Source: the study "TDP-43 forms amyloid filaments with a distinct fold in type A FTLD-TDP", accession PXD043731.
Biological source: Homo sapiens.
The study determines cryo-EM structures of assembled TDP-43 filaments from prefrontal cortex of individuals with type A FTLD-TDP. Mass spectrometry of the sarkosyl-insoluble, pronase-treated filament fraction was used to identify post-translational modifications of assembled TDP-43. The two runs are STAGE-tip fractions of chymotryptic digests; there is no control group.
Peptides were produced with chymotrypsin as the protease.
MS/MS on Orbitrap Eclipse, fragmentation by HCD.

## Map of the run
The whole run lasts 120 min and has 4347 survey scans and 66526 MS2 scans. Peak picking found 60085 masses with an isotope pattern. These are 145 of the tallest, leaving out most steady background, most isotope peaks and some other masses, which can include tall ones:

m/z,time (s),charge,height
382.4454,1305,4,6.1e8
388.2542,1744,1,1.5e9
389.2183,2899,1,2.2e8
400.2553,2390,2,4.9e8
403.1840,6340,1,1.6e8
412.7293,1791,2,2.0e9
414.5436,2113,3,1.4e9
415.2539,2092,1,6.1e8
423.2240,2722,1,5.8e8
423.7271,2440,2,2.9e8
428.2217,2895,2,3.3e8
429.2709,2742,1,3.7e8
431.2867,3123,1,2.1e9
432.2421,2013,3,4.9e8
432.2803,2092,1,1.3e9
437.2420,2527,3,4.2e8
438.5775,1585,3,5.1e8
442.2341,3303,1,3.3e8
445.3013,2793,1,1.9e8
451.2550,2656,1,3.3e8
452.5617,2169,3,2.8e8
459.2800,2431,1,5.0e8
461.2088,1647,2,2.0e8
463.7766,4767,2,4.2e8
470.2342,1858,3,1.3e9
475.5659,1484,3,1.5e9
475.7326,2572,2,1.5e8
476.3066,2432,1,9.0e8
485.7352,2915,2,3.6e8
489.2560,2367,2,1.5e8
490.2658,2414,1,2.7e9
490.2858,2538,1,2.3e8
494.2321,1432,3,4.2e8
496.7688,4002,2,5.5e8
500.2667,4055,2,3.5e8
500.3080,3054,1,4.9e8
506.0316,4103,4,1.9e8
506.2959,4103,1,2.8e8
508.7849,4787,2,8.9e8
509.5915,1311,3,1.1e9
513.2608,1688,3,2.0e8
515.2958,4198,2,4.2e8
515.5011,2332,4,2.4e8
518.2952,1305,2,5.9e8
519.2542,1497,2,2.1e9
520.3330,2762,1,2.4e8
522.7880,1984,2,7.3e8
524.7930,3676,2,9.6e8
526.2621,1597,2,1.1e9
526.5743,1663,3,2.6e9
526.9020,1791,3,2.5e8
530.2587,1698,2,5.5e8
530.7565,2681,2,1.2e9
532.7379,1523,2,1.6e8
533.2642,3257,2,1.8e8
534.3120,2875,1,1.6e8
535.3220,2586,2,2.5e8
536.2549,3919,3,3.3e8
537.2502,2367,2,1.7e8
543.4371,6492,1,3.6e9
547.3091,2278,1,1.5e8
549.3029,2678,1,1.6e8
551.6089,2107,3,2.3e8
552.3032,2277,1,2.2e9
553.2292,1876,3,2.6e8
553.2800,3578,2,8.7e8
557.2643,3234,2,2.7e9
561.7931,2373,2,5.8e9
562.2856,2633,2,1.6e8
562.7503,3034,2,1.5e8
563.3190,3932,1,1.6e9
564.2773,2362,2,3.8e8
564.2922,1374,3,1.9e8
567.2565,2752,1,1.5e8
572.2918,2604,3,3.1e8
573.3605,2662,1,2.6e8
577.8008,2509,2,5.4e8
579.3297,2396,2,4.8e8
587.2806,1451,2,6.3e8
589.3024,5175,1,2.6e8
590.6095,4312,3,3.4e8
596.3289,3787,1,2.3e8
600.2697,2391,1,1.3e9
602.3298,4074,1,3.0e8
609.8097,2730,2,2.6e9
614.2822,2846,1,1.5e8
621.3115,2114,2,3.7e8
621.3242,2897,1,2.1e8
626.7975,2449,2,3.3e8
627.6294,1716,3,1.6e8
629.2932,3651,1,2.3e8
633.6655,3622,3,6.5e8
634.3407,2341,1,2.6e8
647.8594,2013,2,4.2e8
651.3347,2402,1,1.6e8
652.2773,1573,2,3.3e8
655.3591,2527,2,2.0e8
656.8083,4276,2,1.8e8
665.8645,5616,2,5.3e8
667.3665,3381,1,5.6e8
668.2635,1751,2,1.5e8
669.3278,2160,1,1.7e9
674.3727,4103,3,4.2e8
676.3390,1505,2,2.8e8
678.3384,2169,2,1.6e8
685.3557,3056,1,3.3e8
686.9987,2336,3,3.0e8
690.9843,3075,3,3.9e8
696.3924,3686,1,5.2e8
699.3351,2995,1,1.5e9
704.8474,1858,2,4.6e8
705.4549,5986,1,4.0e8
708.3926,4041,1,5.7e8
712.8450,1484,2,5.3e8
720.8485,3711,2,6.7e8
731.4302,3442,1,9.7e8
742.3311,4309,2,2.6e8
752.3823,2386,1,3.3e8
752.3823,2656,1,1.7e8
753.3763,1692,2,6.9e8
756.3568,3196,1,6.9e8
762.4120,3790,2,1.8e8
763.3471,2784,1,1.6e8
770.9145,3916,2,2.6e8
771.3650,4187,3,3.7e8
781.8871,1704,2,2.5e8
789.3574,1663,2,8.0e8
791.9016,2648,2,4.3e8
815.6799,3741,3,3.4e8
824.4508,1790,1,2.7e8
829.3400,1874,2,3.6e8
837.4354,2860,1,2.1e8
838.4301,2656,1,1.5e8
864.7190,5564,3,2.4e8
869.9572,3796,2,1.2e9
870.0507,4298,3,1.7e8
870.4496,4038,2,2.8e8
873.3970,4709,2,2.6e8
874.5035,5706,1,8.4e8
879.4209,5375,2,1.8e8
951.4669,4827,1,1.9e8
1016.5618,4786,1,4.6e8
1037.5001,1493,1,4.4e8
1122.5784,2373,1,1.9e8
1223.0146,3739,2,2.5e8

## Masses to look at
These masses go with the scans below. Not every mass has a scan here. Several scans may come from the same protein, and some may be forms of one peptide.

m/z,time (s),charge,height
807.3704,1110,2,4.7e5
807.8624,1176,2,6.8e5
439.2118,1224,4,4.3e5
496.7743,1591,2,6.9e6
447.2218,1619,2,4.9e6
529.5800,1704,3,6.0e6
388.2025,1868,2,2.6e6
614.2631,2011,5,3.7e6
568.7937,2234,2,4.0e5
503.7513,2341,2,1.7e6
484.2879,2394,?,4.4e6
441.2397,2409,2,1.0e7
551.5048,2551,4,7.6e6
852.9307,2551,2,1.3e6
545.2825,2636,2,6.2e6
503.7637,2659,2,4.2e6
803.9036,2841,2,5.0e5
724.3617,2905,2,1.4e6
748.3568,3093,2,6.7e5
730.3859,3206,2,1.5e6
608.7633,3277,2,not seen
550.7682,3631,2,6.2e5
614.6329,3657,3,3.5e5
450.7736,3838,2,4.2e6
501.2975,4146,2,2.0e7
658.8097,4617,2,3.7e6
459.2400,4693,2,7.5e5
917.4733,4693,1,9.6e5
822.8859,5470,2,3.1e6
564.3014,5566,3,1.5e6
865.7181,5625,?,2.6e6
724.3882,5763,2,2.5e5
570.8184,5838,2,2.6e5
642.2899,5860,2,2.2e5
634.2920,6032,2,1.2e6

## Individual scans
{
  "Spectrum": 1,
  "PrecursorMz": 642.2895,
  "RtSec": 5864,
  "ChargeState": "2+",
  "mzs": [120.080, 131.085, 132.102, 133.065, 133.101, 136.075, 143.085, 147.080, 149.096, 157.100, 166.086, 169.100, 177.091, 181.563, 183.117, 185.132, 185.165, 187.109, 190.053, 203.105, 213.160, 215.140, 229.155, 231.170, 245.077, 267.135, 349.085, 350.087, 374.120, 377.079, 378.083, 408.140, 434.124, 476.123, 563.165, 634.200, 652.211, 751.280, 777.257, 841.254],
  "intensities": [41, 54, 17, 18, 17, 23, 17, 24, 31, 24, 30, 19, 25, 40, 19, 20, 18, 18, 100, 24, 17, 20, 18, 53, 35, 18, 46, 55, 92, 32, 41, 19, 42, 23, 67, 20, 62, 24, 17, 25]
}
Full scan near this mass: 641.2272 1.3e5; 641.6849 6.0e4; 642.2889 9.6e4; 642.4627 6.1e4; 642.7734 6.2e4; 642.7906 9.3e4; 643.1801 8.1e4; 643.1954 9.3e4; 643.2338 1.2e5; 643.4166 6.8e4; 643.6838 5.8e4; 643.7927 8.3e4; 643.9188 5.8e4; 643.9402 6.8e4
Assigned peaks:
y1 +L: 132.102
y2 +V: 231.170
b1 +[Acetyl]-M[Oxidation]: 190.053
b3 +DE: 434.124
b4 +E: 563.165
b6 +YD: 841.254
y2-H2O: 213.160
b6-CH4SO: 777.257
internal DEE: 374.120
internal EYD: 408.140
imm Y: 136.075
Proposed sequence: [Acetyl]-M[Oxidation]DEEYDVIVL 99%
Protein: Rab GDP dissociation inhibitor alpha (GDI1, P31150)

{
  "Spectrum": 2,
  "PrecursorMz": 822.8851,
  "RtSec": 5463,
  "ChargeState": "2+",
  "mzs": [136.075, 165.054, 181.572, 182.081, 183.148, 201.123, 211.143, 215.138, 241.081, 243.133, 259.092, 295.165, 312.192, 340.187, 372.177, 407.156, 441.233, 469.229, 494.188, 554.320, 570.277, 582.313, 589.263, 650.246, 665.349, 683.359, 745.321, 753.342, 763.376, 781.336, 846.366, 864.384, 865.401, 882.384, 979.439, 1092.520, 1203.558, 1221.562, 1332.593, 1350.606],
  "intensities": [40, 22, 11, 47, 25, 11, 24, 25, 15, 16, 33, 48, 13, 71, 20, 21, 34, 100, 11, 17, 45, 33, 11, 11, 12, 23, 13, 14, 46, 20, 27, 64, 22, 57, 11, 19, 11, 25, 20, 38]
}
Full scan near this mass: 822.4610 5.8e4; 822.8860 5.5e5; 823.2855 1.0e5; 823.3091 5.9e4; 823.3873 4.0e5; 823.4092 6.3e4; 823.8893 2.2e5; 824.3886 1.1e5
Assigned peaks:
y1 +Y: 182.081
y2 +L: 295.165
b4: 407.156
b5 +S: 494.188
b8 +SSI: 781.336
b9 +T: 882.384
b10 +P: 979.439
b11 +L: 1092.520
b12 +E: 1221.562
b13 +E: 1350.606
b7-H2O: 650.246
b12-H2O: 1203.558
b13-H2O: 1332.593
a8: 753.342
internal PL-CO: 183.148
internal SI: 201.123
internal PL: 211.143
internal IT: 215.138
internal EE-H2O: 241.081
internal LE: 243.133
internal EE: 259.092
internal ITP: 312.192
internal PLE: 340.187
internal LEE: 372.177
internal TPLE: 441.233
internal PLEE: 469.229
internal PLEEL: 582.313
imm Y: 136.075
Proposed sequence: YGGESSSITPLEELY 99%
Protein: Rab GDP dissociation inhibitor alpha (GDI1, P31150)

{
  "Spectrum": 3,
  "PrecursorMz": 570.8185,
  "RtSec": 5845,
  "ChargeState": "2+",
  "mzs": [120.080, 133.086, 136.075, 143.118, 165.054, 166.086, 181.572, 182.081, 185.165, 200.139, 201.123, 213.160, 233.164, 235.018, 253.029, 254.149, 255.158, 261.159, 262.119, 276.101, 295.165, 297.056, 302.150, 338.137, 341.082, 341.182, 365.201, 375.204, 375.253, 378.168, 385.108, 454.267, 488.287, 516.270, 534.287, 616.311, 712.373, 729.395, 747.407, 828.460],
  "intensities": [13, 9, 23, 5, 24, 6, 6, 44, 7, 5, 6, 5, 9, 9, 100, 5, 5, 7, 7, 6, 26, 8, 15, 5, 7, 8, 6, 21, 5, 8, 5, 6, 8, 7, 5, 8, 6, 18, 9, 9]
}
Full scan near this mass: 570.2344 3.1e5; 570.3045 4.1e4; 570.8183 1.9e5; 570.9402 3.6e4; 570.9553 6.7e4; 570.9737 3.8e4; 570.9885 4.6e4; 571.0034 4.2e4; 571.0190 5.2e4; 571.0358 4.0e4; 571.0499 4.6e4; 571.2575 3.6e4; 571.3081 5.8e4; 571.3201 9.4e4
Assigned peaks:
y1 +Y: 182.081
y2 +L: 295.165
b2 +IF: 261.159
b3 +N: 375.204
b4 +I: 488.287
b7 +SAT: 747.407
b7-H2O: 729.395
b8-H2O: 828.460
a2: 233.164
imm F: 120.080
imm Y: 136.075
Proposed sequence: IFNISATVLY 99%
Protein: Plasmolipin (PLLP, Q9Y342)

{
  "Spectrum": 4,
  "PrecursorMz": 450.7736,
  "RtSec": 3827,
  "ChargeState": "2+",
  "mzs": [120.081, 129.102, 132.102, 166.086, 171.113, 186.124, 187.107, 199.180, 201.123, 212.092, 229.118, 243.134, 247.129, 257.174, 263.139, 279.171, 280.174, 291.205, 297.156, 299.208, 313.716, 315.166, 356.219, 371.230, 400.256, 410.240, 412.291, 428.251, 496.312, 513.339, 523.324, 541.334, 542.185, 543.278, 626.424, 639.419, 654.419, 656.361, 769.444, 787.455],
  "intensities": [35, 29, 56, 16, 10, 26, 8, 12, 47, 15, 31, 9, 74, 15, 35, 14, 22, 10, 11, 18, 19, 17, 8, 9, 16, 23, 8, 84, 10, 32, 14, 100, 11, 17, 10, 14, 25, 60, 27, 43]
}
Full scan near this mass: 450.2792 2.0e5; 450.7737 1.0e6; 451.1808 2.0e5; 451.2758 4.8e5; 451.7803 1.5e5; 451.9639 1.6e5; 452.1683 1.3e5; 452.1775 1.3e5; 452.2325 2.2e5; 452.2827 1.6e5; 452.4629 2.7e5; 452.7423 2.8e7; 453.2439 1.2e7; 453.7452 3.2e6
Assigned peaks:
y1 +L: 132.102
y2 +D: 247.129
y7: 787.455
b2 +IG: 171.113
b3 +K: 299.208
b4 +E: 428.251
b5 +I: 541.334
b6 +I: 654.419
b7 +D: 769.444
y2-H2O: 229.118
b4-H2O: 410.240
b5-H2O: 523.324
a4: 400.256
a5: 513.339
a6: 626.424
internal GK: 186.124
internal EI: 243.134
internal GKE-H2O: 297.156
internal GKE: 315.166
internal EII: 356.219
internal KEI: 371.230
Proposed sequence: IGKEIIDL 99%
Protein: Tubulin alpha-1A chain (TUBA1A, Q71U36) (or a close relative)

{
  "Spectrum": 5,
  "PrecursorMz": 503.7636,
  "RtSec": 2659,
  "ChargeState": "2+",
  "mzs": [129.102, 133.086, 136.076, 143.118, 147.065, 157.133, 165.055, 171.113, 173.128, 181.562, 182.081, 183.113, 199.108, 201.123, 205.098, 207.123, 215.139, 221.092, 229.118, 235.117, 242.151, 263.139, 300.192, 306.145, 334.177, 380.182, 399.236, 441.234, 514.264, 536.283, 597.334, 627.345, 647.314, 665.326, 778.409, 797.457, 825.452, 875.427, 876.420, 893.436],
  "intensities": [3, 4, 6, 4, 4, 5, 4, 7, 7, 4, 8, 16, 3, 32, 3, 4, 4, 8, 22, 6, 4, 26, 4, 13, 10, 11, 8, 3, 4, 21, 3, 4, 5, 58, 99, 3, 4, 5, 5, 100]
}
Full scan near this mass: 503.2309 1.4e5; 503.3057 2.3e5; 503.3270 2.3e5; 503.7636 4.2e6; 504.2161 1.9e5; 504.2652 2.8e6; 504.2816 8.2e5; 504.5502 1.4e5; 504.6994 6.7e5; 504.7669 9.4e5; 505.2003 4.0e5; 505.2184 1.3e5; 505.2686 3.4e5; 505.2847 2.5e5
Assigned peaks:
y1 +Y: 182.081
y3 +PT: 380.182
y4 +R: 536.283
y5 +E: 665.326
y6 +I: 778.409
y7 +D: 893.436
b2 +LD: 229.118
b5 +IER: 627.345
b7 +PT: 825.452
y5-H2O: 647.314
y7-H2O: 875.427
a2: 201.123
a7: 797.457
internal PT-CO: 171.113
internal PT: 199.108
internal IER: 399.236
internal DIER: 514.264
imm Y: 136.076
Proposed sequence: LDIERPTY 99%
Protein: Tubulin alpha-1A chain (TUBA1A, Q71U36) (or a close relative)

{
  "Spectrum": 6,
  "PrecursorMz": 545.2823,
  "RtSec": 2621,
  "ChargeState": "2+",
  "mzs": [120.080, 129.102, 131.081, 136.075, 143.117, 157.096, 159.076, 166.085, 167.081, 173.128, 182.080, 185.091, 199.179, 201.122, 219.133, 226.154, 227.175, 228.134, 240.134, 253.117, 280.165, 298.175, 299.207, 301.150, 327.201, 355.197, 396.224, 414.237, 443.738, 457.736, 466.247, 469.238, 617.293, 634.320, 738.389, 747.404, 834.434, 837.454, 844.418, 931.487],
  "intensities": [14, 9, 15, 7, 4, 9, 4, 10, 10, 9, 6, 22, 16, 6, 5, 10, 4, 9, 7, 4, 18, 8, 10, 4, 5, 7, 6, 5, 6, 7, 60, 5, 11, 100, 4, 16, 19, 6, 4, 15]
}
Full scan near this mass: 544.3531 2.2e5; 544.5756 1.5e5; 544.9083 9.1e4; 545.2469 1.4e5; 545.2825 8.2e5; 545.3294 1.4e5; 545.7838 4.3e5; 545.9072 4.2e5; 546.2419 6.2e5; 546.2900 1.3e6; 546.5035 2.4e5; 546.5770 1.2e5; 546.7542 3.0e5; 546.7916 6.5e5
Assigned peaks:
y1 +F: 166.085
y5: 634.320
y6 +I: 747.404
y7 +S: 834.434
y8 +P: 931.487
y8^2+: 466.247
b2 +SA: 159.076
y5-NH3: 617.293
y8-NH3^2+: 457.736
a2: 131.081
a3: 228.134
internal PS-CO: 157.096
internal PS-H2O: 167.081
internal SI-CO: 173.128
internal PS: 185.091
internal SI: 201.122
internal PK: 226.154
internal PSI-H2O: 280.165
internal PSI: 298.175
internal PKE: 355.197
internal PKEN: 469.238
imm F: 120.080
Proposed sequence: SAPSIPKENF 99%
Protein: Malate dehydrogenase, cytoplasmic (MDH1, P40925)

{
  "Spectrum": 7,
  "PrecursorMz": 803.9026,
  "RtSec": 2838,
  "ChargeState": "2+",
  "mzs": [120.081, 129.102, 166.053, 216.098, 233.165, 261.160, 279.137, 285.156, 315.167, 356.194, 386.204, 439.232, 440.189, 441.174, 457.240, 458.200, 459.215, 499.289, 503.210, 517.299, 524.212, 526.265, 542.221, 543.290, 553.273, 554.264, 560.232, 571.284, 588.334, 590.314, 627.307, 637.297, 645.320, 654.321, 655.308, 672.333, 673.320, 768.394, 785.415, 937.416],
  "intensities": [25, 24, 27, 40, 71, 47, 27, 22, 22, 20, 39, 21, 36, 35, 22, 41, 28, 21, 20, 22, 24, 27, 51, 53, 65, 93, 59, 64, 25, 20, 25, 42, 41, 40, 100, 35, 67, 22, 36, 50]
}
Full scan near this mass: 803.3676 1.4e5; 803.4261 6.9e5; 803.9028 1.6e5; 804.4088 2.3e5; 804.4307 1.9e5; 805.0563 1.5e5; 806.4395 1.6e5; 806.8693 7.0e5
Assigned peaks:
b4: 386.204
b5 +A: 457.240
b7 +SQ: 672.333
b8 +I: 785.415
b5-H2O: 439.232
b6-H2O: 526.265
b7-H2O: 654.321
b7-NH3: 655.308
b8-NH3: 768.394
internal GAS: 216.098
internal LNG: 285.156
internal LNGA: 356.194
imm F: 120.081
Proposed sequence: TLNGASQITEFPDLT 90%

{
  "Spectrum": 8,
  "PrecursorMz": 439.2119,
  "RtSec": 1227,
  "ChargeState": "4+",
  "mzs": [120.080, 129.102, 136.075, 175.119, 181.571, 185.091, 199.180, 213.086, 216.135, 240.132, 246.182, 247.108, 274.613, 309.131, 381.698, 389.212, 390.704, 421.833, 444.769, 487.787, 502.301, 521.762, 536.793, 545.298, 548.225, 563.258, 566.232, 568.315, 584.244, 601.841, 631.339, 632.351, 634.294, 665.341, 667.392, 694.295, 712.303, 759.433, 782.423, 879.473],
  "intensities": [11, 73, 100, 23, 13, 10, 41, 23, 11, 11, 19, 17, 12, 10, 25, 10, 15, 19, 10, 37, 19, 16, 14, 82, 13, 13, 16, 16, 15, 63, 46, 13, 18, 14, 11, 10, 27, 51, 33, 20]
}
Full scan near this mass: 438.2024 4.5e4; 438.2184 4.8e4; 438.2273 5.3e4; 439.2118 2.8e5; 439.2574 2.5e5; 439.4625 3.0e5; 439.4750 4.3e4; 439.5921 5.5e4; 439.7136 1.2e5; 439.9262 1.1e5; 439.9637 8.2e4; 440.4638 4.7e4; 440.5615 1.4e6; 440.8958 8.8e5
Assigned peaks:
y2 +KV: 246.182
y5 +NHA: 568.315
y6 +V: 667.392
y7 +D: 782.423
y8 +P: 879.473
b3 +GNH: 309.131
b6 +SST: 584.244
b7 +Q: 712.303
b6-H2O: 566.232
b7-H2O: 694.295
internal PDVNH: 563.258
internal PDVNHA: 634.294
imm Y: 136.075
Proposed sequence: GNHSSTQYPDVNHAKV 99%
Protein: Malate dehydrogenase, cytoplasmic (MDH1, P40925)

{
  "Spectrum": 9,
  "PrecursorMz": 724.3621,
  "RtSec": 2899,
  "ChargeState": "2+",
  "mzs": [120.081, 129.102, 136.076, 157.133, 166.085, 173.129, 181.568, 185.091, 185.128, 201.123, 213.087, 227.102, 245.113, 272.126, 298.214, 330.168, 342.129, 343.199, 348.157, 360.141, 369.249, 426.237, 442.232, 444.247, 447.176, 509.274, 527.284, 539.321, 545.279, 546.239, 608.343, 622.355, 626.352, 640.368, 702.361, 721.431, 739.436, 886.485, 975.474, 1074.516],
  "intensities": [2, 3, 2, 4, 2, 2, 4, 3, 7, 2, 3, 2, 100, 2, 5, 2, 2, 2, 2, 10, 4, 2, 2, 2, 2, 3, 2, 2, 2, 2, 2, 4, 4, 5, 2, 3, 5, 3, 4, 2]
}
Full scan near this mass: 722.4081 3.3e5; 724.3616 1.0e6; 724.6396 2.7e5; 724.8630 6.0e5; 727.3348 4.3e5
Assigned peaks:
y2 +PE: 245.113
y3 +D: 360.141
b2 +IA: 185.128
b3 +I: 298.214
b4 +A: 369.249
b9: 886.485
y2-H2O: 227.102
y3-H2O: 342.129
b6-H2O: 539.321
b7-H2O: 640.368
b8-H2O: 739.436
a2: 157.133
internal TV-CO: 173.129
internal DP-CO: 185.091
internal TV: 201.123
internal DP: 213.087
internal TVE: 330.168
internal AIAS: 343.199
internal ETTD: 447.176
Proposed sequence: IAIASTTVETTDPE 90%
Protein: Rab GDP dissociation inhibitor alpha (GDI1, P31150)

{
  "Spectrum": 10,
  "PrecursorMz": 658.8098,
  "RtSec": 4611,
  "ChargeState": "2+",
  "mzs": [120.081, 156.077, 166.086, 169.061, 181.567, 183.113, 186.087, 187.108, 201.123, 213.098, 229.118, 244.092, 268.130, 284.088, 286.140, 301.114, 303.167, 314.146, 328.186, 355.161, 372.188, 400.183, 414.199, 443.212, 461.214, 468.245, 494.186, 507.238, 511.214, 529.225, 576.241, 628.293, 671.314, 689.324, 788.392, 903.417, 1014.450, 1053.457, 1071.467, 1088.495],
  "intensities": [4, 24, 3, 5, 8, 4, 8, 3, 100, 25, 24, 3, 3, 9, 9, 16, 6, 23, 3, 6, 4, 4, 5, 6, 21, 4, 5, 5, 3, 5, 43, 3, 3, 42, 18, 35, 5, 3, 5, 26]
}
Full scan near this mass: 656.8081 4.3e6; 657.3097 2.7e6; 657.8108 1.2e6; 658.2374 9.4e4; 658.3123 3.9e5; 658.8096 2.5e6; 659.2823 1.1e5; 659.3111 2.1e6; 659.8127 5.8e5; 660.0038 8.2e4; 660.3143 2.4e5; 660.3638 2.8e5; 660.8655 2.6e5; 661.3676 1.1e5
Assigned peaks:
y1 +H: 156.077
y2 +G: 213.098
y3 +T: 314.146
y4 +F: 461.214
y5 +D: 576.241
y6 +I: 689.324
y7 +V: 788.392
y8 +D: 903.417
y10 +GQ: 1088.495
b2 +DL: 229.118
b3 +G: 286.140
b4 +Q: 414.199
b5 +D: 529.225
b6 +V: 628.293
y6-H2O: 671.314
y9-NH3: 1014.450
y9-H2O^2+: 507.238
y10-NH3: 1071.467
b3-H2O: 268.130
b5-H2O: 511.214
a2: 201.123
internal GQ: 186.087
internal QD: 244.092
internal GQD: 301.114
internal DVI: 328.186
internal GQDV: 400.183
internal DVID: 443.212
imm F: 120.081
Proposed sequence: DLGQDVIDFTGH 99%
Protein: Rab GDP dissociation inhibitor alpha (GDI1, P31150) (or a close relative)

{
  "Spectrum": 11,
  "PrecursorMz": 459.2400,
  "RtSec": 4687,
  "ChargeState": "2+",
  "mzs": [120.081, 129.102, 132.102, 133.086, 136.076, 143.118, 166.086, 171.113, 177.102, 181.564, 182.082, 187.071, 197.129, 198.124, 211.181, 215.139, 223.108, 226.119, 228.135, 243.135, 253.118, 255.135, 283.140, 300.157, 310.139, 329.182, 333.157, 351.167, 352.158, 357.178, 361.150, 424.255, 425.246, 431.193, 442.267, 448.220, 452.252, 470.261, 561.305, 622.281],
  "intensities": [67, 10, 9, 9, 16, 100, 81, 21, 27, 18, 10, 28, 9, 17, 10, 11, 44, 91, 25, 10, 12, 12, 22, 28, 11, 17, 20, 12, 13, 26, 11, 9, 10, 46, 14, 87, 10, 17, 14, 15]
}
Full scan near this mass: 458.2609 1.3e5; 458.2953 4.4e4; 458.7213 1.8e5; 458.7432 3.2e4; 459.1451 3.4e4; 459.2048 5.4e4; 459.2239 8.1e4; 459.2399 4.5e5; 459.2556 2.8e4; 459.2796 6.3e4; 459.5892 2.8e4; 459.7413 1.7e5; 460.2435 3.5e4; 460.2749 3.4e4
Assigned peaks:
y1 +F: 166.086
y2 +G: 223.108
y3 +Q: 351.167
y4 +P: 448.220
y5 +L: 561.305
b2 +GL: 171.113
b3 +G: 228.135
b4 +E: 357.178
b5 +L: 470.261
y3-H2O: 333.157
y4-NH3: 431.193
b5-H2O: 452.252
a2: 143.118
a4: 329.182
a5: 442.267
internal GE: 187.071
internal PQ-CO: 198.124
internal EL-CO: 215.139
internal PQ: 226.119
internal EL: 243.135
internal PQG: 283.140
internal LGE: 300.157
imm F: 120.081
Proposed sequence: GLGELPQGF 99%
Protein: Rab GDP dissociation inhibitor alpha (GDI1, P31150) (or a close relative)

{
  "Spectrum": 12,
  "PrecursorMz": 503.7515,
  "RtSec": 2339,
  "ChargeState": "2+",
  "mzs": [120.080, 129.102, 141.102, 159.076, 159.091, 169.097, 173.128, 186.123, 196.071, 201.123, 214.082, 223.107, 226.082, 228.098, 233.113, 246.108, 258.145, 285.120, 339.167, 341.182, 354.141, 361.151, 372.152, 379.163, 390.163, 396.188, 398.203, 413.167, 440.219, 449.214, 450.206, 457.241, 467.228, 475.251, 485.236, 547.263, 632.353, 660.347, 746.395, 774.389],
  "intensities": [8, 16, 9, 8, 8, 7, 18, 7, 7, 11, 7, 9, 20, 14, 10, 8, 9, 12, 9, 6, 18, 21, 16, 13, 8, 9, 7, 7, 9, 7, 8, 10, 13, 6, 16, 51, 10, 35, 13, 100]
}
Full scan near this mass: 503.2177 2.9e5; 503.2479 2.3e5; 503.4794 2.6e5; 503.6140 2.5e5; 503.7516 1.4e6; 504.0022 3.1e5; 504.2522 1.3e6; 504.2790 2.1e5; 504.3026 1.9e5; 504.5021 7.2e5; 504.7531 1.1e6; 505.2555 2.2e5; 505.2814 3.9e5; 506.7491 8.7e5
Assigned peaks:
y2 +VD: 233.113
b5: 547.263
b6 +L: 660.347
b7 +N: 774.389
a6: 632.353
a7: 746.395
imm F: 120.080
Proposed sequence: RFDGALNVD 75%
Protein: Tubulin alpha-1A chain (TUBA1A, Q71U36) (or a close relative), if the peptide is right

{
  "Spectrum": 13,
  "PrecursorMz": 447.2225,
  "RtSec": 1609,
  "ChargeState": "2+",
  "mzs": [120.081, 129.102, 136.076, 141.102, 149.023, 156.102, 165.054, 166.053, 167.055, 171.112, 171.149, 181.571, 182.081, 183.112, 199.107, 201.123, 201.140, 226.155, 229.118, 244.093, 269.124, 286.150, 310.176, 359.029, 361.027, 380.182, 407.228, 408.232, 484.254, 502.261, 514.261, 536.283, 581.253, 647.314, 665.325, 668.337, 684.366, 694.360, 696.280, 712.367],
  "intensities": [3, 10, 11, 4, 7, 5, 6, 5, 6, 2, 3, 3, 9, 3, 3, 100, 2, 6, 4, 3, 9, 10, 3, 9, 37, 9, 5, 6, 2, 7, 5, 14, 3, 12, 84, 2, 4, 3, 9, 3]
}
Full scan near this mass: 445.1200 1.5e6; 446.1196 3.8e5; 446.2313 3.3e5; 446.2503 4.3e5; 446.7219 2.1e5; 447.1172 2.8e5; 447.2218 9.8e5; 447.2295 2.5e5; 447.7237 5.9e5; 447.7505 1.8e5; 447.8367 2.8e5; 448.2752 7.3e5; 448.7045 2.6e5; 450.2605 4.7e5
Relative to scan 5, this peptide measures about 113.08 Da lighter. Shared peaks include that scan's y1, y3, y4 and y5. Moved by the same mass: scan 5's b5 to 514.261 (b4 here), b7 to 712.367 (b6 here).
Assigned peaks:
y1 +Y: 182.081
y3 +PT: 380.182
y4 +R: 536.283
y5 +E: 665.325
b2 +DI: 229.118
b4 +ER: 514.261
b6 +PT: 712.367
y5-H2O: 647.314
a2: 201.123
a6: 684.366
internal PT-CO: 171.112
internal PT: 199.107
internal ER: 286.150
internal ERPT: 484.254
imm Y: 136.076
Proposed sequence: DIERPTY 95%
Protein: Tubulin alpha-1A chain (TUBA1A, Q71U36) (or a close relative)

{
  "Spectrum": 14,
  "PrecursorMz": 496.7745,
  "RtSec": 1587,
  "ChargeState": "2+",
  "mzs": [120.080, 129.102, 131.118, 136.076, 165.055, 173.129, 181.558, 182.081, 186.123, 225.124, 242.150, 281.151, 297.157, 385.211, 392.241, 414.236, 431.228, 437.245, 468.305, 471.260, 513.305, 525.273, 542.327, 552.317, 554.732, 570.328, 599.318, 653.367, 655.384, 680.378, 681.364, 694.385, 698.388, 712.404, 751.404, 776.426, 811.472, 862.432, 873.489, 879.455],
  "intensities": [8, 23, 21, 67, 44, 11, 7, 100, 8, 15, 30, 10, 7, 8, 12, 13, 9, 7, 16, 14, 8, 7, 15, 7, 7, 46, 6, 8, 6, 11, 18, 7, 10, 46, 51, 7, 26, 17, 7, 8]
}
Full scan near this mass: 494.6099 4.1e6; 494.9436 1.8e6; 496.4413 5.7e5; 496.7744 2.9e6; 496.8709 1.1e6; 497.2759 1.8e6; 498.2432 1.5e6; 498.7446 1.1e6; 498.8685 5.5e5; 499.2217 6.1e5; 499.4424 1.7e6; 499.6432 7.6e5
Assigned peaks:
y1 +Y: 182.081
y2 +V: 281.151
y4 +VG: 437.245
y6 +KE: 694.385
y7 +G: 751.404
y8 +Q: 879.455
b2 +LQ: 242.150
b6: 655.384
b7 +G: 712.404
b8 +V: 811.472
y8-NH3: 862.432
y8-H2O^2+: 431.228
b2-NH3: 225.124
internal GK: 186.123
internal EVGV: 385.211
internal GKEV: 414.236
imm Y: 136.076
Proposed sequence: LQGKEVGVY 99%
Protein: Malate dehydrogenase, cytoplasmic (MDH1, P40925)

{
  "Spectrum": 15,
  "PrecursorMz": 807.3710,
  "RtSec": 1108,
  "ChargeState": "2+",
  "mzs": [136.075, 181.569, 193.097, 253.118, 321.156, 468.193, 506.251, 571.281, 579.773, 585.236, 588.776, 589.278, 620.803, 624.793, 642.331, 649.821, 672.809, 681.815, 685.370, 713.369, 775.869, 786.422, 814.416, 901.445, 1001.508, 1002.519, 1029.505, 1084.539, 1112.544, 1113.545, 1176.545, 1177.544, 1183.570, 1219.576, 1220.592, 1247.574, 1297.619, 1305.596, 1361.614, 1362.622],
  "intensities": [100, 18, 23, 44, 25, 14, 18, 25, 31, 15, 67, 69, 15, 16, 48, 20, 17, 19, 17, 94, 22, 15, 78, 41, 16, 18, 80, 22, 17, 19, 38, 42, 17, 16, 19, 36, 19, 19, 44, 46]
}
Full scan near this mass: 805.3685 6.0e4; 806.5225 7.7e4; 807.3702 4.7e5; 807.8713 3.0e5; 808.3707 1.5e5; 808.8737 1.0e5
Assigned peaks:
y2 +YA: 253.118
y6: 585.236
b7: 642.331
b8 +A: 713.369
b9 +T: 814.416
b10 +S: 901.445
b11 +Q: 1029.505
b12 +M[Oxidation]: 1176.545
b12^2+: 588.776
b13 +A: 1247.574
b15 +GG: 1361.614
b11-H2O^2+: 506.251
b12-CH4SO: 1112.544
b12-H2O^2+: 579.773
b15-CH4SO: 1297.619
b15-NH3^2+: 672.809
a8: 685.370
a9: 786.422
a11: 1001.508
imm Y: 136.075
b12^2+ isotope: 589.278
a11 isotope: 1002.519
b12-CH4SO isotope: 1113.545
b12 isotope: 1177.544
b15 isotope: 1362.622
Proposed sequence: RGVGSNAATSQM[Oxidation]AGGYA 99%
Protein: Plasmolipin (PLLP, Q9Y342)

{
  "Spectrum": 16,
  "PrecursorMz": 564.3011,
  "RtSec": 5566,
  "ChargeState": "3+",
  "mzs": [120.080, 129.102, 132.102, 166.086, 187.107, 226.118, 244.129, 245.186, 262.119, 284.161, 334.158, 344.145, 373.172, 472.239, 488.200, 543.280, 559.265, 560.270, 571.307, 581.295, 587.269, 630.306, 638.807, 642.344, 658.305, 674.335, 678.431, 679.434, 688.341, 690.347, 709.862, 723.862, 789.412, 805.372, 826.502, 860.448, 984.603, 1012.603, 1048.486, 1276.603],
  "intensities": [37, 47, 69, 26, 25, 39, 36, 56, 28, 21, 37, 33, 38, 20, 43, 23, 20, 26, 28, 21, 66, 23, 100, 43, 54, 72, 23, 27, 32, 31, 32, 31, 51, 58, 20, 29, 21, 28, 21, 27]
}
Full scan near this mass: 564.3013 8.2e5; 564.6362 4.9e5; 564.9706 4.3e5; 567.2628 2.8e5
Assigned peaks:
y1 +L: 132.102
y2 +I: 245.186
b2 +DK: 244.129
b3 +E: 373.172
b4 +D: 488.200
b5 +V: 587.269
b6 +A: 658.305
b7 +F: 805.372
b9 +KD: 1048.486
b10^2+ +L: 581.295
b11 +D: 1276.603
b11^2+: 638.807
b12^2+ +V: 688.341
b13^2+ +A: 723.862
b2-H2O: 226.118
a6: 630.306
internal EDV: 344.145
internal KEDV: 472.239
imm F: 120.080
Proposed sequence: DKEDVAFKDLDVAIL 99%
Protein: Malate dehydrogenase, cytoplasmic (MDH1, P40925)

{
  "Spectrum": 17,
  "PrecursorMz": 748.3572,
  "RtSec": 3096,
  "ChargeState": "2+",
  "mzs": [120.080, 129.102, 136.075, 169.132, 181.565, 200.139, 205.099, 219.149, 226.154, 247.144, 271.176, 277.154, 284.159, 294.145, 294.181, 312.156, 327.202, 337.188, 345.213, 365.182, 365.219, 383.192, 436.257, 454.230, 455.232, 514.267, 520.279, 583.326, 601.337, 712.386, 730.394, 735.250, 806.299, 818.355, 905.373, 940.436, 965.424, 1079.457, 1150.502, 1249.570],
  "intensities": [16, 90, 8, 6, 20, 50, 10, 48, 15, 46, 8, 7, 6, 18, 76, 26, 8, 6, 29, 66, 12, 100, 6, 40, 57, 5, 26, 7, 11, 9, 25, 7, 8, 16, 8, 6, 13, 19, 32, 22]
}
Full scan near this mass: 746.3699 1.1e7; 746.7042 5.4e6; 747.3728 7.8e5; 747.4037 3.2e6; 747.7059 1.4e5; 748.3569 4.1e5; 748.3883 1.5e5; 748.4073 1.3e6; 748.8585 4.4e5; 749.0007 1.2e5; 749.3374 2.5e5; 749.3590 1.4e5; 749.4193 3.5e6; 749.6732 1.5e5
Assigned peaks:
y3 +PKT: 345.213
y7: 818.355
y8 +F: 965.424
y9 +N: 1079.457
y10 +A: 1150.502
y11 +V: 1249.570
b2 +VF: 247.144
y3-H2O: 327.202
b5-NH3: 514.267
a2: 219.149
imm F: 120.080
Proposed sequence: VFVANFDENDPKT 99%
Protein: Rab GDP dissociation inhibitor alpha (GDI1, P31150)

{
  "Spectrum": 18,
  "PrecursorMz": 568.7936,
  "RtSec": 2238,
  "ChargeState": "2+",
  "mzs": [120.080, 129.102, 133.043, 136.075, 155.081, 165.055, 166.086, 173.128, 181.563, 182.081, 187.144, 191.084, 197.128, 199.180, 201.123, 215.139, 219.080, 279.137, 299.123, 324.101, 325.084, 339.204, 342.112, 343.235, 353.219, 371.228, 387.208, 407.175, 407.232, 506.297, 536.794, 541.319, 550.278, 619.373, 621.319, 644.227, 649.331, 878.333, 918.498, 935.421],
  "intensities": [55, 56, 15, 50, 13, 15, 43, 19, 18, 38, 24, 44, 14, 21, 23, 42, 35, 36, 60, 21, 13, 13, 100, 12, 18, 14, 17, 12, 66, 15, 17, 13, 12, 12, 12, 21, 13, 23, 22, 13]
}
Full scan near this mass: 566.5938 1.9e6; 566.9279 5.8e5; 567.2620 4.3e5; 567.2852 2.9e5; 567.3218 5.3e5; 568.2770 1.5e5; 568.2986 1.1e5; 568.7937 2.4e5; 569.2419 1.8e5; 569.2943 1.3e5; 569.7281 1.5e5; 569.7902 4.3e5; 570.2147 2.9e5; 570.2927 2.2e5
Assigned peaks:
y2 +M[Oxidation]L: 279.137
y3 +K: 407.232
y4 +V: 506.297
y5 +L: 619.373
y8 +NGQ: 918.498
b2 +M[Oxidation]A: 219.080
y2-CH4SO: 215.139
y3-CH4SO: 343.235
b2-CH4SO: 155.081
a2: 191.084
precursor-CH4SO^2+: 536.794
Proposed sequence: M[Oxidation]ANGQLVKM[Oxidation]L 99%
Protein: Rab GDP dissociation inhibitor alpha (GDI1, P31150) (or a close relative)

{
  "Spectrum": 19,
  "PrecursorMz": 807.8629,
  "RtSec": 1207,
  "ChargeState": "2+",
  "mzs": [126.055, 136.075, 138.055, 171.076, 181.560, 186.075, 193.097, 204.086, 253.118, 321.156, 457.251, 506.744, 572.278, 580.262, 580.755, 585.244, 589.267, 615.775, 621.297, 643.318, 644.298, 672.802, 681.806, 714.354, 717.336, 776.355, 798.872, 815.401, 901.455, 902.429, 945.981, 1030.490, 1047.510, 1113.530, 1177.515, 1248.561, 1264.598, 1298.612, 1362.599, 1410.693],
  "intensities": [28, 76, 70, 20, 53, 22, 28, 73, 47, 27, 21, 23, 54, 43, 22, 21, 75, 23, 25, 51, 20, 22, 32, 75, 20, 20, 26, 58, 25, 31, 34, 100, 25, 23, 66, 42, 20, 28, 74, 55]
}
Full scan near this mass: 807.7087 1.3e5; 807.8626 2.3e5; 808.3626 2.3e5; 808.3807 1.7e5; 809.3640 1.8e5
Against scan 15, the neutral mass is about 0.98 Da heavier. Shared peaks include scan 15's y2. Shifted by that mass: that scan's b7 to 643.318, b8 to 714.354, b9 to 815.401, b10 to 902.429, b11 to 1030.490.
Assigned peaks:
y2 +YA: 253.118
b5: 457.251
b6 +N[Deamidated]: 572.278
b7 +A: 643.318
b8 +A: 714.354
b9 +T: 815.401
b10 +S: 902.429
b11 +Q: 1030.490
b12 +M[Oxidation]: 1177.515
b12^2+: 589.267
b13 +A: 1248.561
b15 +GG: 1362.599
b15^2+: 681.806
b11-H2O^2+: 506.744
b12-CH4SO: 1113.530
b12-H2O^2+: 580.262
b12-NH3^2+: 580.755
b13-H2O^2+: 615.775
b15-CH4SO: 1298.612
b15-H2O^2+: 672.802
imm Y: 136.075
Proposed sequence: RGVGSN[Deamidated]AATSQM[Oxidation]AGGYA 98%
Protein: Plasmolipin (PLLP, Q9Y342)

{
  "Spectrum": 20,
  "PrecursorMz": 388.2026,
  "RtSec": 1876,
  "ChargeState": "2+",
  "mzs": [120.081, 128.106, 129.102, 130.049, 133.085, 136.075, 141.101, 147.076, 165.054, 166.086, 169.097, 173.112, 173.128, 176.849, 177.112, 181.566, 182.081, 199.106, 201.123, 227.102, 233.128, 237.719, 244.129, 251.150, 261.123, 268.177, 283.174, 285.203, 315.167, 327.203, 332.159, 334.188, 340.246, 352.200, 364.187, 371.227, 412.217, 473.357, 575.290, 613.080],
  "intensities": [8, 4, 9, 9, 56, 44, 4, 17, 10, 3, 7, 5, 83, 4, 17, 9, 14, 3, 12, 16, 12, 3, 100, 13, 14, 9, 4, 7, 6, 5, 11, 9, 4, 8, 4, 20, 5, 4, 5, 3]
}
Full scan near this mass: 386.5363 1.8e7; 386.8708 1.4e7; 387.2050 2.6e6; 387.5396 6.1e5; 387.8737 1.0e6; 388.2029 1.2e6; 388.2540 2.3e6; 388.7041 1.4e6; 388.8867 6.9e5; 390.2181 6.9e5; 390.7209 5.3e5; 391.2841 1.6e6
Assigned peaks:
y1 +Q: 147.076
y2 +P: 244.129
y3 +A: 315.167
y4 +P: 412.217
y5 +Y: 575.290
b2 +SI: 201.123
b3 +Y: 364.187
y1-NH3: 130.049
y2-NH3: 227.102
a2: 173.128
internal PA-CO: 141.101
internal PA: 169.097
internal YP-CO: 233.128
internal YP: 261.123
internal YPA: 332.159
imm Y: 136.075
Proposed sequence: SIYPAPQ 99%
Protein: Tubulin alpha-1A chain (TUBA1A, Q71U36) (or a close relative)

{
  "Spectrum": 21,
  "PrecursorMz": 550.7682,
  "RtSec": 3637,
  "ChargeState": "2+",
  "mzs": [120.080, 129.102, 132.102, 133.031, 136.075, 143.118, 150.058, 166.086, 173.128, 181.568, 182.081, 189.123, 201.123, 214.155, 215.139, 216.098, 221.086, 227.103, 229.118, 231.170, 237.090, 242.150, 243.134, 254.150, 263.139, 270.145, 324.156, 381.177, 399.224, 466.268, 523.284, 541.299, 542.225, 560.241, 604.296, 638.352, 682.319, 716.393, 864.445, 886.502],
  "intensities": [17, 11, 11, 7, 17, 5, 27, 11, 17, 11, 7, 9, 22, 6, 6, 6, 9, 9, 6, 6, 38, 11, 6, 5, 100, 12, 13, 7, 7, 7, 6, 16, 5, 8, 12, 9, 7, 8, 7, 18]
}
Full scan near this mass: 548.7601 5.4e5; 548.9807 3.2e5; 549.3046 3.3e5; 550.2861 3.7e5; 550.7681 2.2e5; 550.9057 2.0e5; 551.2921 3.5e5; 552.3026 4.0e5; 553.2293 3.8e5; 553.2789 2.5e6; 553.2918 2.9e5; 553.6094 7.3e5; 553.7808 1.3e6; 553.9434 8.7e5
Assigned peaks:
y1 +M: 150.058
y2 +S: 237.090
y5 +PPE: 560.241
b2 +QL: 242.150
b5 +LEG: 541.299
b6 +P: 638.352
b8 +PE: 864.445
y5-H2O: 542.225
b4-H2O: 466.268
b5-H2O: 523.284
a2: 214.155
internal PPE: 324.156
internal EGPP: 381.177
Proposed sequence: QLLEGPPESM 99%
Protein: Rab GDP dissociation inhibitor alpha (GDI1, P31150)

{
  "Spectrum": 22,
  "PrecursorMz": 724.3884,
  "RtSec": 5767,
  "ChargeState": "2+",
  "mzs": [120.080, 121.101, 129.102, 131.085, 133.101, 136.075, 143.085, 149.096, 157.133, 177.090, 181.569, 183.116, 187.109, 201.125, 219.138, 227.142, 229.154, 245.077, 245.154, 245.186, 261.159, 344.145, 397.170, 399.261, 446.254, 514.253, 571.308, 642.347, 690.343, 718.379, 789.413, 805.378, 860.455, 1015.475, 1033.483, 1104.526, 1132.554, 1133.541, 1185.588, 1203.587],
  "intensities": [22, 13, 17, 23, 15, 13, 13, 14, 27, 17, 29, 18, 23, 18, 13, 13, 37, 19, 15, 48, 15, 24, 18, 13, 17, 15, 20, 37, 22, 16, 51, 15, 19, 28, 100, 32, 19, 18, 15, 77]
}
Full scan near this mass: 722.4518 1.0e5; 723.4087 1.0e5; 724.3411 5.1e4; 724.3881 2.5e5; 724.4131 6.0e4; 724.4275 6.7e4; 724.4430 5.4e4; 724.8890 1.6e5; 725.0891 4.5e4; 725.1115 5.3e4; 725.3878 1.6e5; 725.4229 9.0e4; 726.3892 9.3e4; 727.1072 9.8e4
Against scan 16, this peptide measures about 243.12 Da lighter. Shared peaks include that scan's y2. Moved by the same mass: that scan's b4 to 245.077 (b2 here), b5 to 344.145 (b3 here), b9 to 805.378 (b7 here), b11 to 1033.483 (b9 here).
Assigned peaks:
y2 +IL: 245.186
b2 +ED: 245.077
b3 +V: 344.145
b6 +AFK: 690.343
b7 +D: 805.378
b9 +LD: 1033.483
b10 +V: 1132.554
b11 +A: 1203.587
b4-H2O: 397.170
b9-H2O: 1015.475
b11-H2O: 1185.588
imm F: 120.080
Proposed sequence: EDVAFKDLDVAIL 99%
Protein: Malate dehydrogenase, cytoplasmic (MDH1, P40925)

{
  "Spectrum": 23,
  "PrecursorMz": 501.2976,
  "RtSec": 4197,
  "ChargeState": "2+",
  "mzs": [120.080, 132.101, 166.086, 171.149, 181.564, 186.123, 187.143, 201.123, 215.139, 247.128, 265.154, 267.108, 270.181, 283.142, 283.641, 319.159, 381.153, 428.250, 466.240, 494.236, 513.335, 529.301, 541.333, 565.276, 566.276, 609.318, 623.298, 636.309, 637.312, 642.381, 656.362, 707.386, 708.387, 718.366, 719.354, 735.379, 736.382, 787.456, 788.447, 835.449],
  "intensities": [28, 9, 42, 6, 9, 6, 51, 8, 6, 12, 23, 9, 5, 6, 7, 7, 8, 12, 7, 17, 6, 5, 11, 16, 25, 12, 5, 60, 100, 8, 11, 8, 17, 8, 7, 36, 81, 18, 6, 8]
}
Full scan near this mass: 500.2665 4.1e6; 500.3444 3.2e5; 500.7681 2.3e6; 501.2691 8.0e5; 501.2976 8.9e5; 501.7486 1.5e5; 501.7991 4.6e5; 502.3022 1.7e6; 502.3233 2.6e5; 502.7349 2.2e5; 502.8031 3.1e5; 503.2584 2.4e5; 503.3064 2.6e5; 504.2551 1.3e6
Relative to scan 4, the neutral mass is about 101.05 Da heavier. Shared peaks include that scan's y1, y2 and y7. Moved by the same mass: scan 4's b4 to 529.301 (b5 here), b5 to 642.381 (b6 here).
Assigned peaks:
y1 +L: 132.101
y2 +D: 247.128
y7: 787.456
b2 +TI: 215.139
b5 +GKE: 529.301
b5^2+: 265.154
b6 +I: 642.381
a2: 187.143
Proposed sequence: TIGKEIIDL 70% or KAVETLLDL 10%
Protein: Tubulin alpha-1A chain (TUBA1A, Q71U36) (or a close relative), if the peptide is right

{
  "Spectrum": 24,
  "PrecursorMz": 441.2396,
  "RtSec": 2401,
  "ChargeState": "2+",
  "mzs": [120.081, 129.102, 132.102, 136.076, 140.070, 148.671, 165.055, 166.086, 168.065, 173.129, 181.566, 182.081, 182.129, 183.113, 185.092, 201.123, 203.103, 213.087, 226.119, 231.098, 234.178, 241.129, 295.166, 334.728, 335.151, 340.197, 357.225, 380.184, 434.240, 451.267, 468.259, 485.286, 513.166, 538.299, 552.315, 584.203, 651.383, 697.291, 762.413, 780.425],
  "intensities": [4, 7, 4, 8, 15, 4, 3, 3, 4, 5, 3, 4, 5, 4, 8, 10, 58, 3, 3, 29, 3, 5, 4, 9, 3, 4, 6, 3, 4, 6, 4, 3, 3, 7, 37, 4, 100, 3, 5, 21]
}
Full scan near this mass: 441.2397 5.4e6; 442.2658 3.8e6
Assigned peaks:
y1 +L: 132.102
y2 +Y: 295.166
y3 +R: 451.267
y4 +T: 552.315
y5 +V: 651.383
y6 +E: 780.425
b2 +TE: 231.098
y3-NH3: 434.240
y6-H2O: 762.413
b2-H2O: 213.087
a2: 203.103
internal VT-CO: 173.129
internal VT-H2O: 183.113
internal VT: 201.123
internal VTR: 357.225
imm Y: 136.076
Proposed sequence: TEVTRYL 99%
Protein: Rab GDP dissociation inhibitor alpha (GDI1, P31150) (or a close relative)

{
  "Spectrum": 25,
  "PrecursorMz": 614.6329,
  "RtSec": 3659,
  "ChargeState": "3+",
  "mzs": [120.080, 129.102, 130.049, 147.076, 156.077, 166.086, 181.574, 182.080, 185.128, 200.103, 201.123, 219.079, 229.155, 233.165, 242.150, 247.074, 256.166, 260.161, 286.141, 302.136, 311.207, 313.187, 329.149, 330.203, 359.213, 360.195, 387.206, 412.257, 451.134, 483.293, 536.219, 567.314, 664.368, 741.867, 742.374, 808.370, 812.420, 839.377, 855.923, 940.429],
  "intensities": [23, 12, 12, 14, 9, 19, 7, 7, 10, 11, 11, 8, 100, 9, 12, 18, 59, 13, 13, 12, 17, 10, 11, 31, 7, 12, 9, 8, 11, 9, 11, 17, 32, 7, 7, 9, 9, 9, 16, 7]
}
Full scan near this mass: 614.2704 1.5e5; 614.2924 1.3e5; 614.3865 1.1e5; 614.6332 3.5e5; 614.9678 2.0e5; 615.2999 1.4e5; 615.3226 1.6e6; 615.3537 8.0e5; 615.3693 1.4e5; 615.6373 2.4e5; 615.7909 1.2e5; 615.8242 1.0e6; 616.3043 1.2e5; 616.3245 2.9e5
Assigned peaks:
y1 +F: 166.086
y7: 839.377
y8 +T: 940.429
y13^2+: 741.867
y15^2+ +DL: 855.923
b2 +MD: 247.074
a2: 219.079
imm F: 120.080
y13^2+ isotope: 742.374
Proposed sequence: MDLTAKELTEEKESAF 90%
Protein: Malate dehydrogenase, cytoplasmic (MDH1, P40925)

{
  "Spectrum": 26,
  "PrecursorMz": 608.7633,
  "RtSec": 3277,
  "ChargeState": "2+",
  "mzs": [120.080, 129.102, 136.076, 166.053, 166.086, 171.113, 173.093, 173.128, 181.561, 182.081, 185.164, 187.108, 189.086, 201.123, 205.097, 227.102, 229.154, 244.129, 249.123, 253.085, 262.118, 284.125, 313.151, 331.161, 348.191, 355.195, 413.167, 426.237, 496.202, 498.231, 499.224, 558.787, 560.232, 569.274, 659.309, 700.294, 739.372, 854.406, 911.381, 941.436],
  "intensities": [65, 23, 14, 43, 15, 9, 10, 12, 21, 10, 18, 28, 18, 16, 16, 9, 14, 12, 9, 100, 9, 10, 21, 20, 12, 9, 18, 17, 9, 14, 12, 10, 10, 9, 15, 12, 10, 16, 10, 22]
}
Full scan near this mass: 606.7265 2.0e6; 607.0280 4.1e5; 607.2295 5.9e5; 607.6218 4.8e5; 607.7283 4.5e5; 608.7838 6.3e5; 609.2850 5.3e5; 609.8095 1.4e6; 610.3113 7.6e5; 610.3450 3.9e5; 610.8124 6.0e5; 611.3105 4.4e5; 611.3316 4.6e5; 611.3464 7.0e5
Assigned peaks:
y1 +M[Oxidation]: 166.053
y2 +S: 253.085
y4 +FV: 499.224
y8: 911.381
b2 +FG: 205.097
y2-CH4SO: 189.086
b7-H2O: 700.294
internal PEG: 284.125
internal PEGE: 413.167
internal PEGEF: 560.232
imm F: 120.080
Proposed sequence: FGTPEGEFVSM[Oxidation] 99%
Protein: Malate dehydrogenase, cytoplasmic (MDH1, P40925)

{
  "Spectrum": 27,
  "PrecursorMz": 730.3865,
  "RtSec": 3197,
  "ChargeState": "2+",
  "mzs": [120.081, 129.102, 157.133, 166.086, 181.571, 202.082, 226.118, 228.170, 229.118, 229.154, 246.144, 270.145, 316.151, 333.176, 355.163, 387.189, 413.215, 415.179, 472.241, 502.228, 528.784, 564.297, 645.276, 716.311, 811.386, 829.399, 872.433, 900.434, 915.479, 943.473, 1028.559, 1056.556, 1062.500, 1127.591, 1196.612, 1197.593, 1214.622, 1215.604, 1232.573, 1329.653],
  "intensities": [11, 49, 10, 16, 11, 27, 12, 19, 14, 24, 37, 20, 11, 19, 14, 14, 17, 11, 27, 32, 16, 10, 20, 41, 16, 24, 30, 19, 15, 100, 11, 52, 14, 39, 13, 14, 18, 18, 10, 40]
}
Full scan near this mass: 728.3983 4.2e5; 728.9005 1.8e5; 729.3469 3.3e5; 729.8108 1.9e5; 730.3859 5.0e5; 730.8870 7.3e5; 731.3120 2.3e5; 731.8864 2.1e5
Assigned peaks:
y2 +NL: 246.144
y3 +S: 333.176
b2 +KV: 228.170
b8: 872.433
b9 +A: 943.473
b9^2+: 472.241
b10 +L: 1056.556
b10^2+: 528.784
b11 +A: 1127.591
b11^2+: 564.297
b12 +S: 1214.622
y2-NH3: 229.118
y3-NH3: 316.151
y4-NH3: 387.189
b12-H2O: 1196.612
b12-NH3: 1197.593
a9: 915.479
a10: 1028.559
internal SN: 202.082
internal PSTE: 415.179
internal PSTETE: 645.276
Proposed sequence: KVPSTETEALASNL 90%
Protein: Rab GDP dissociation inhibitor alpha (GDI1, P31150)

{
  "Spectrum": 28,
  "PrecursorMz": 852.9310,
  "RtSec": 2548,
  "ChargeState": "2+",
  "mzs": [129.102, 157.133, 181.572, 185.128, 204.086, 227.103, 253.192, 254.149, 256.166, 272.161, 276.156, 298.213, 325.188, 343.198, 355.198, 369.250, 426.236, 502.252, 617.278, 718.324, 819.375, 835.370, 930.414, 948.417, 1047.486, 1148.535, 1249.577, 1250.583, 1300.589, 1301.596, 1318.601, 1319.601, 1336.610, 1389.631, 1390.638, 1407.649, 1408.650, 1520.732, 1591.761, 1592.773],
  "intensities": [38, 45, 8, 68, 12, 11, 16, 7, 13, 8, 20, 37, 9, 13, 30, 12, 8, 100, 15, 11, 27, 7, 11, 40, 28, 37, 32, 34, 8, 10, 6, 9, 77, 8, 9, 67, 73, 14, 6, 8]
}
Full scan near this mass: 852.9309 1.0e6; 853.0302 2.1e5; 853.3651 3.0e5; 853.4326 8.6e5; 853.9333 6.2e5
Against scan 9, the neutral mass is about 257.14 Da heavier. The peaks in common include scan 9's b2, b3 and b4. Moved by the same mass: scan 9's y2 to 502.252 (y4 here), y3 to 617.278 (y5 here).
Assigned peaks:
y2 +KE: 276.156
y4 +PE: 502.252
y5 +D: 617.278
y6 +T: 718.324
y7 +T: 819.375
y8 +E: 948.417
y9 +V: 1047.486
y10 +T: 1148.535
y11 +T: 1249.577
y12 +S: 1336.610
y13 +A: 1407.649
y14 +I: 1520.732
y15 +A: 1591.761
b2 +IA: 185.128
b3 +I: 298.213
b4 +A: 369.250
y8-H2O: 930.414
y12-H2O: 1318.601
y13-H2O: 1389.631
a2: 157.133
internal PE: 227.103
internal IAS-H2O: 254.149
internal AIA: 256.166
internal IAS: 272.161
internal AIAS: 343.198
internal PEK: 355.198
y11 isotope: 1250.583
y12-H2O isotope: 1319.601
y13-H2O isotope: 1390.638
y13 isotope: 1408.650
y15 isotope: 1592.773
Proposed sequence: IAIASTTVETTDPEKE 99%
Protein: Rab GDP dissociation inhibitor alpha (GDI1, P31150)

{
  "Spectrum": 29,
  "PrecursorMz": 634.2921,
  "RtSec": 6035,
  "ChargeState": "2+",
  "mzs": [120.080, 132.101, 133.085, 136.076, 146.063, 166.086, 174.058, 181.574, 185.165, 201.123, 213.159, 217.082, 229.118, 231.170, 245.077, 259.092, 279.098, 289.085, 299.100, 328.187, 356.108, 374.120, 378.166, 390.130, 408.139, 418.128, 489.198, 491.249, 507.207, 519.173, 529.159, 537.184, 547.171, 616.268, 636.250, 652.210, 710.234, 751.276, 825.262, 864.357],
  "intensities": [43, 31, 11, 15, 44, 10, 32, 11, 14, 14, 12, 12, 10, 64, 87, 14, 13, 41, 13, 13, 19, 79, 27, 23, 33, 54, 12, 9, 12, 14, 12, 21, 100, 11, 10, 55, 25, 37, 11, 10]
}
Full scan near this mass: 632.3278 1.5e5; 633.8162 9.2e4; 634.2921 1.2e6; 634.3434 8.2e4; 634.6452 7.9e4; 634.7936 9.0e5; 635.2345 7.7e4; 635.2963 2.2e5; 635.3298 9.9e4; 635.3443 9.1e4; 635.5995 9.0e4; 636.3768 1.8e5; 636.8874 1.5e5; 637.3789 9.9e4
Compared with scan 1, the neutral mass is about 15.99 Da lighter. The peaks in common include that scan's y1 and y2. Moved by the same mass: scan 1's b1 to 174.058, b3 to 418.128, b4 to 547.171, b6 to 825.262.
Assigned peaks:
y1 +L: 132.101
y2 +V: 231.170
b1 +[Acetyl]-M: 174.058
b2 +D: 289.085
b3 +E: 418.128
b4 +E: 547.171
b5 +Y: 710.234
b6 +D: 825.262
y2-H2O: 213.159
b4-H2O: 529.159
a1: 146.063
a3: 390.130
a4: 519.173
internal DE-CO: 217.082
internal DE: 245.077
internal EE: 259.092
internal YD: 279.098
internal DVI: 328.187
internal DEE-H2O: 356.108
internal DEE: 374.120
internal YDV: 378.166
internal EYD: 408.139
internal YDVI: 491.249
internal EYDV: 507.207
internal DEEY: 537.184
imm Y: 136.076
Proposed sequence: [Acetyl]-MDEEYDVIVL 99%
Protein: Rab GDP dissociation inhibitor alpha (GDI1, P31150)

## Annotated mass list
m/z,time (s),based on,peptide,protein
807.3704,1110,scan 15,RGVGSNAATSQM[Oxidation]AGGYA,PLLP
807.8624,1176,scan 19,RGVGSN[Deamidated]AATSQM[Oxidation]AGGYA,PLLP
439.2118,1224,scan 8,GNHSSTQYPDVNHAKV,MDH1
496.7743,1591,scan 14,LQGKEVGVY,MDH1
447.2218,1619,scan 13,DIERPTY,TUBA1A (or a close relative)
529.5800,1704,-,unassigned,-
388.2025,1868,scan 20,SIYPAPQ,TUBA1A (or a close relative)
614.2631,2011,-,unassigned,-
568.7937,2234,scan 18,M[Oxidation]ANGQLVKM[Oxidation]L,GDI1 (or a close relative)
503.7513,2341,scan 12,RFDGALNVD (uncertain),"TUBA1A (or a close relative), if the peptide is right"
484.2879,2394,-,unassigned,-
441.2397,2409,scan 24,TEVTRYL,GDI1 (or a close relative)
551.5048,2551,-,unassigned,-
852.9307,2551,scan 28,IAIASTTVETTDPEKE,GDI1
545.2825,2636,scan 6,SAPSIPKENF,MDH1
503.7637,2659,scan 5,LDIERPTY,TUBA1A (or a close relative)
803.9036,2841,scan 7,TLNGASQITEFPDLT,-
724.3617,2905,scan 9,IAIASTTVETTDPE,GDI1
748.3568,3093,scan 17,VFVANFDENDPKT,GDI1
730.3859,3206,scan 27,KVPSTETEALASNL,GDI1
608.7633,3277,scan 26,FGTPEGEFVSM[Oxidation],MDH1
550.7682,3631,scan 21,QLLEGPPESM,GDI1
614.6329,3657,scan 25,MDLTAKELTEEKESAF,MDH1
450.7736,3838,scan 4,IGKEIIDL,TUBA1A (or a close relative)
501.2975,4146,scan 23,TIGKEIIDL (uncertain),"TUBA1A (or a close relative), if the peptide is right"
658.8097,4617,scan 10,DLGQDVIDFTGH,GDI1 (or a close relative)
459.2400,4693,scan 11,GLGELPQGF,GDI1 (or a close relative)
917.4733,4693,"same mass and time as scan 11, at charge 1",GLGELPQGF,GDI1 (or a close relative)
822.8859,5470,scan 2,YGGESSSITPLEELY,GDI1
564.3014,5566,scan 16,DKEDVAFKDLDVAIL,MDH1
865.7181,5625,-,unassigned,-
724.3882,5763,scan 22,EDVAFKDLDVAIL,MDH1
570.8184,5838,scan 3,IFNISATVLY,PLLP
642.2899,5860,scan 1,[Acetyl]-M[Oxidation]DEEYDVIVL,GDI1
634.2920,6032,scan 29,[Acetyl]-MDEEYDVIVL,GDI1

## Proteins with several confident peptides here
- Scans 1, 2, 9, 10, 11, 17, 18, 21, 24, 27, 28 and 29: 11 peptides of Rab GDP dissociation inhibitor alpha (GDI1, P31150). These scans cover residues 1-10, 39-53, 57-66, 82-91, 94-100, 118-131, 145-157, 176-187, 230-238 and 350-365 of its 447 residues. 4 of the peptides could also come from a close relative.
- Scans 3, 15 and 19: 2 peptides of Plasmolipin (PLLP, Q9Y342). These scans cover residues 106-115 and 166-182 of its 182 residues.
- Scans 4, 5, 13 and 20: 4 peptides of Tubulin alpha-1A chain (TUBA1A, Q71U36). These scans cover residues 110-117, 170-176 and 217-224 of its 451 residues. Each could also come from a close relative. Scans 12 and 23 may belong here too.
- Scans 6, 8, 14, 16, 22, 25 and 26: 7 peptides of Malate dehydrogenase, cytoplasmic (MDH1, P40925). These scans cover residues 72-86, 143-152, 185-200, 202-210, 259-269 and 313-328 of its 334 residues.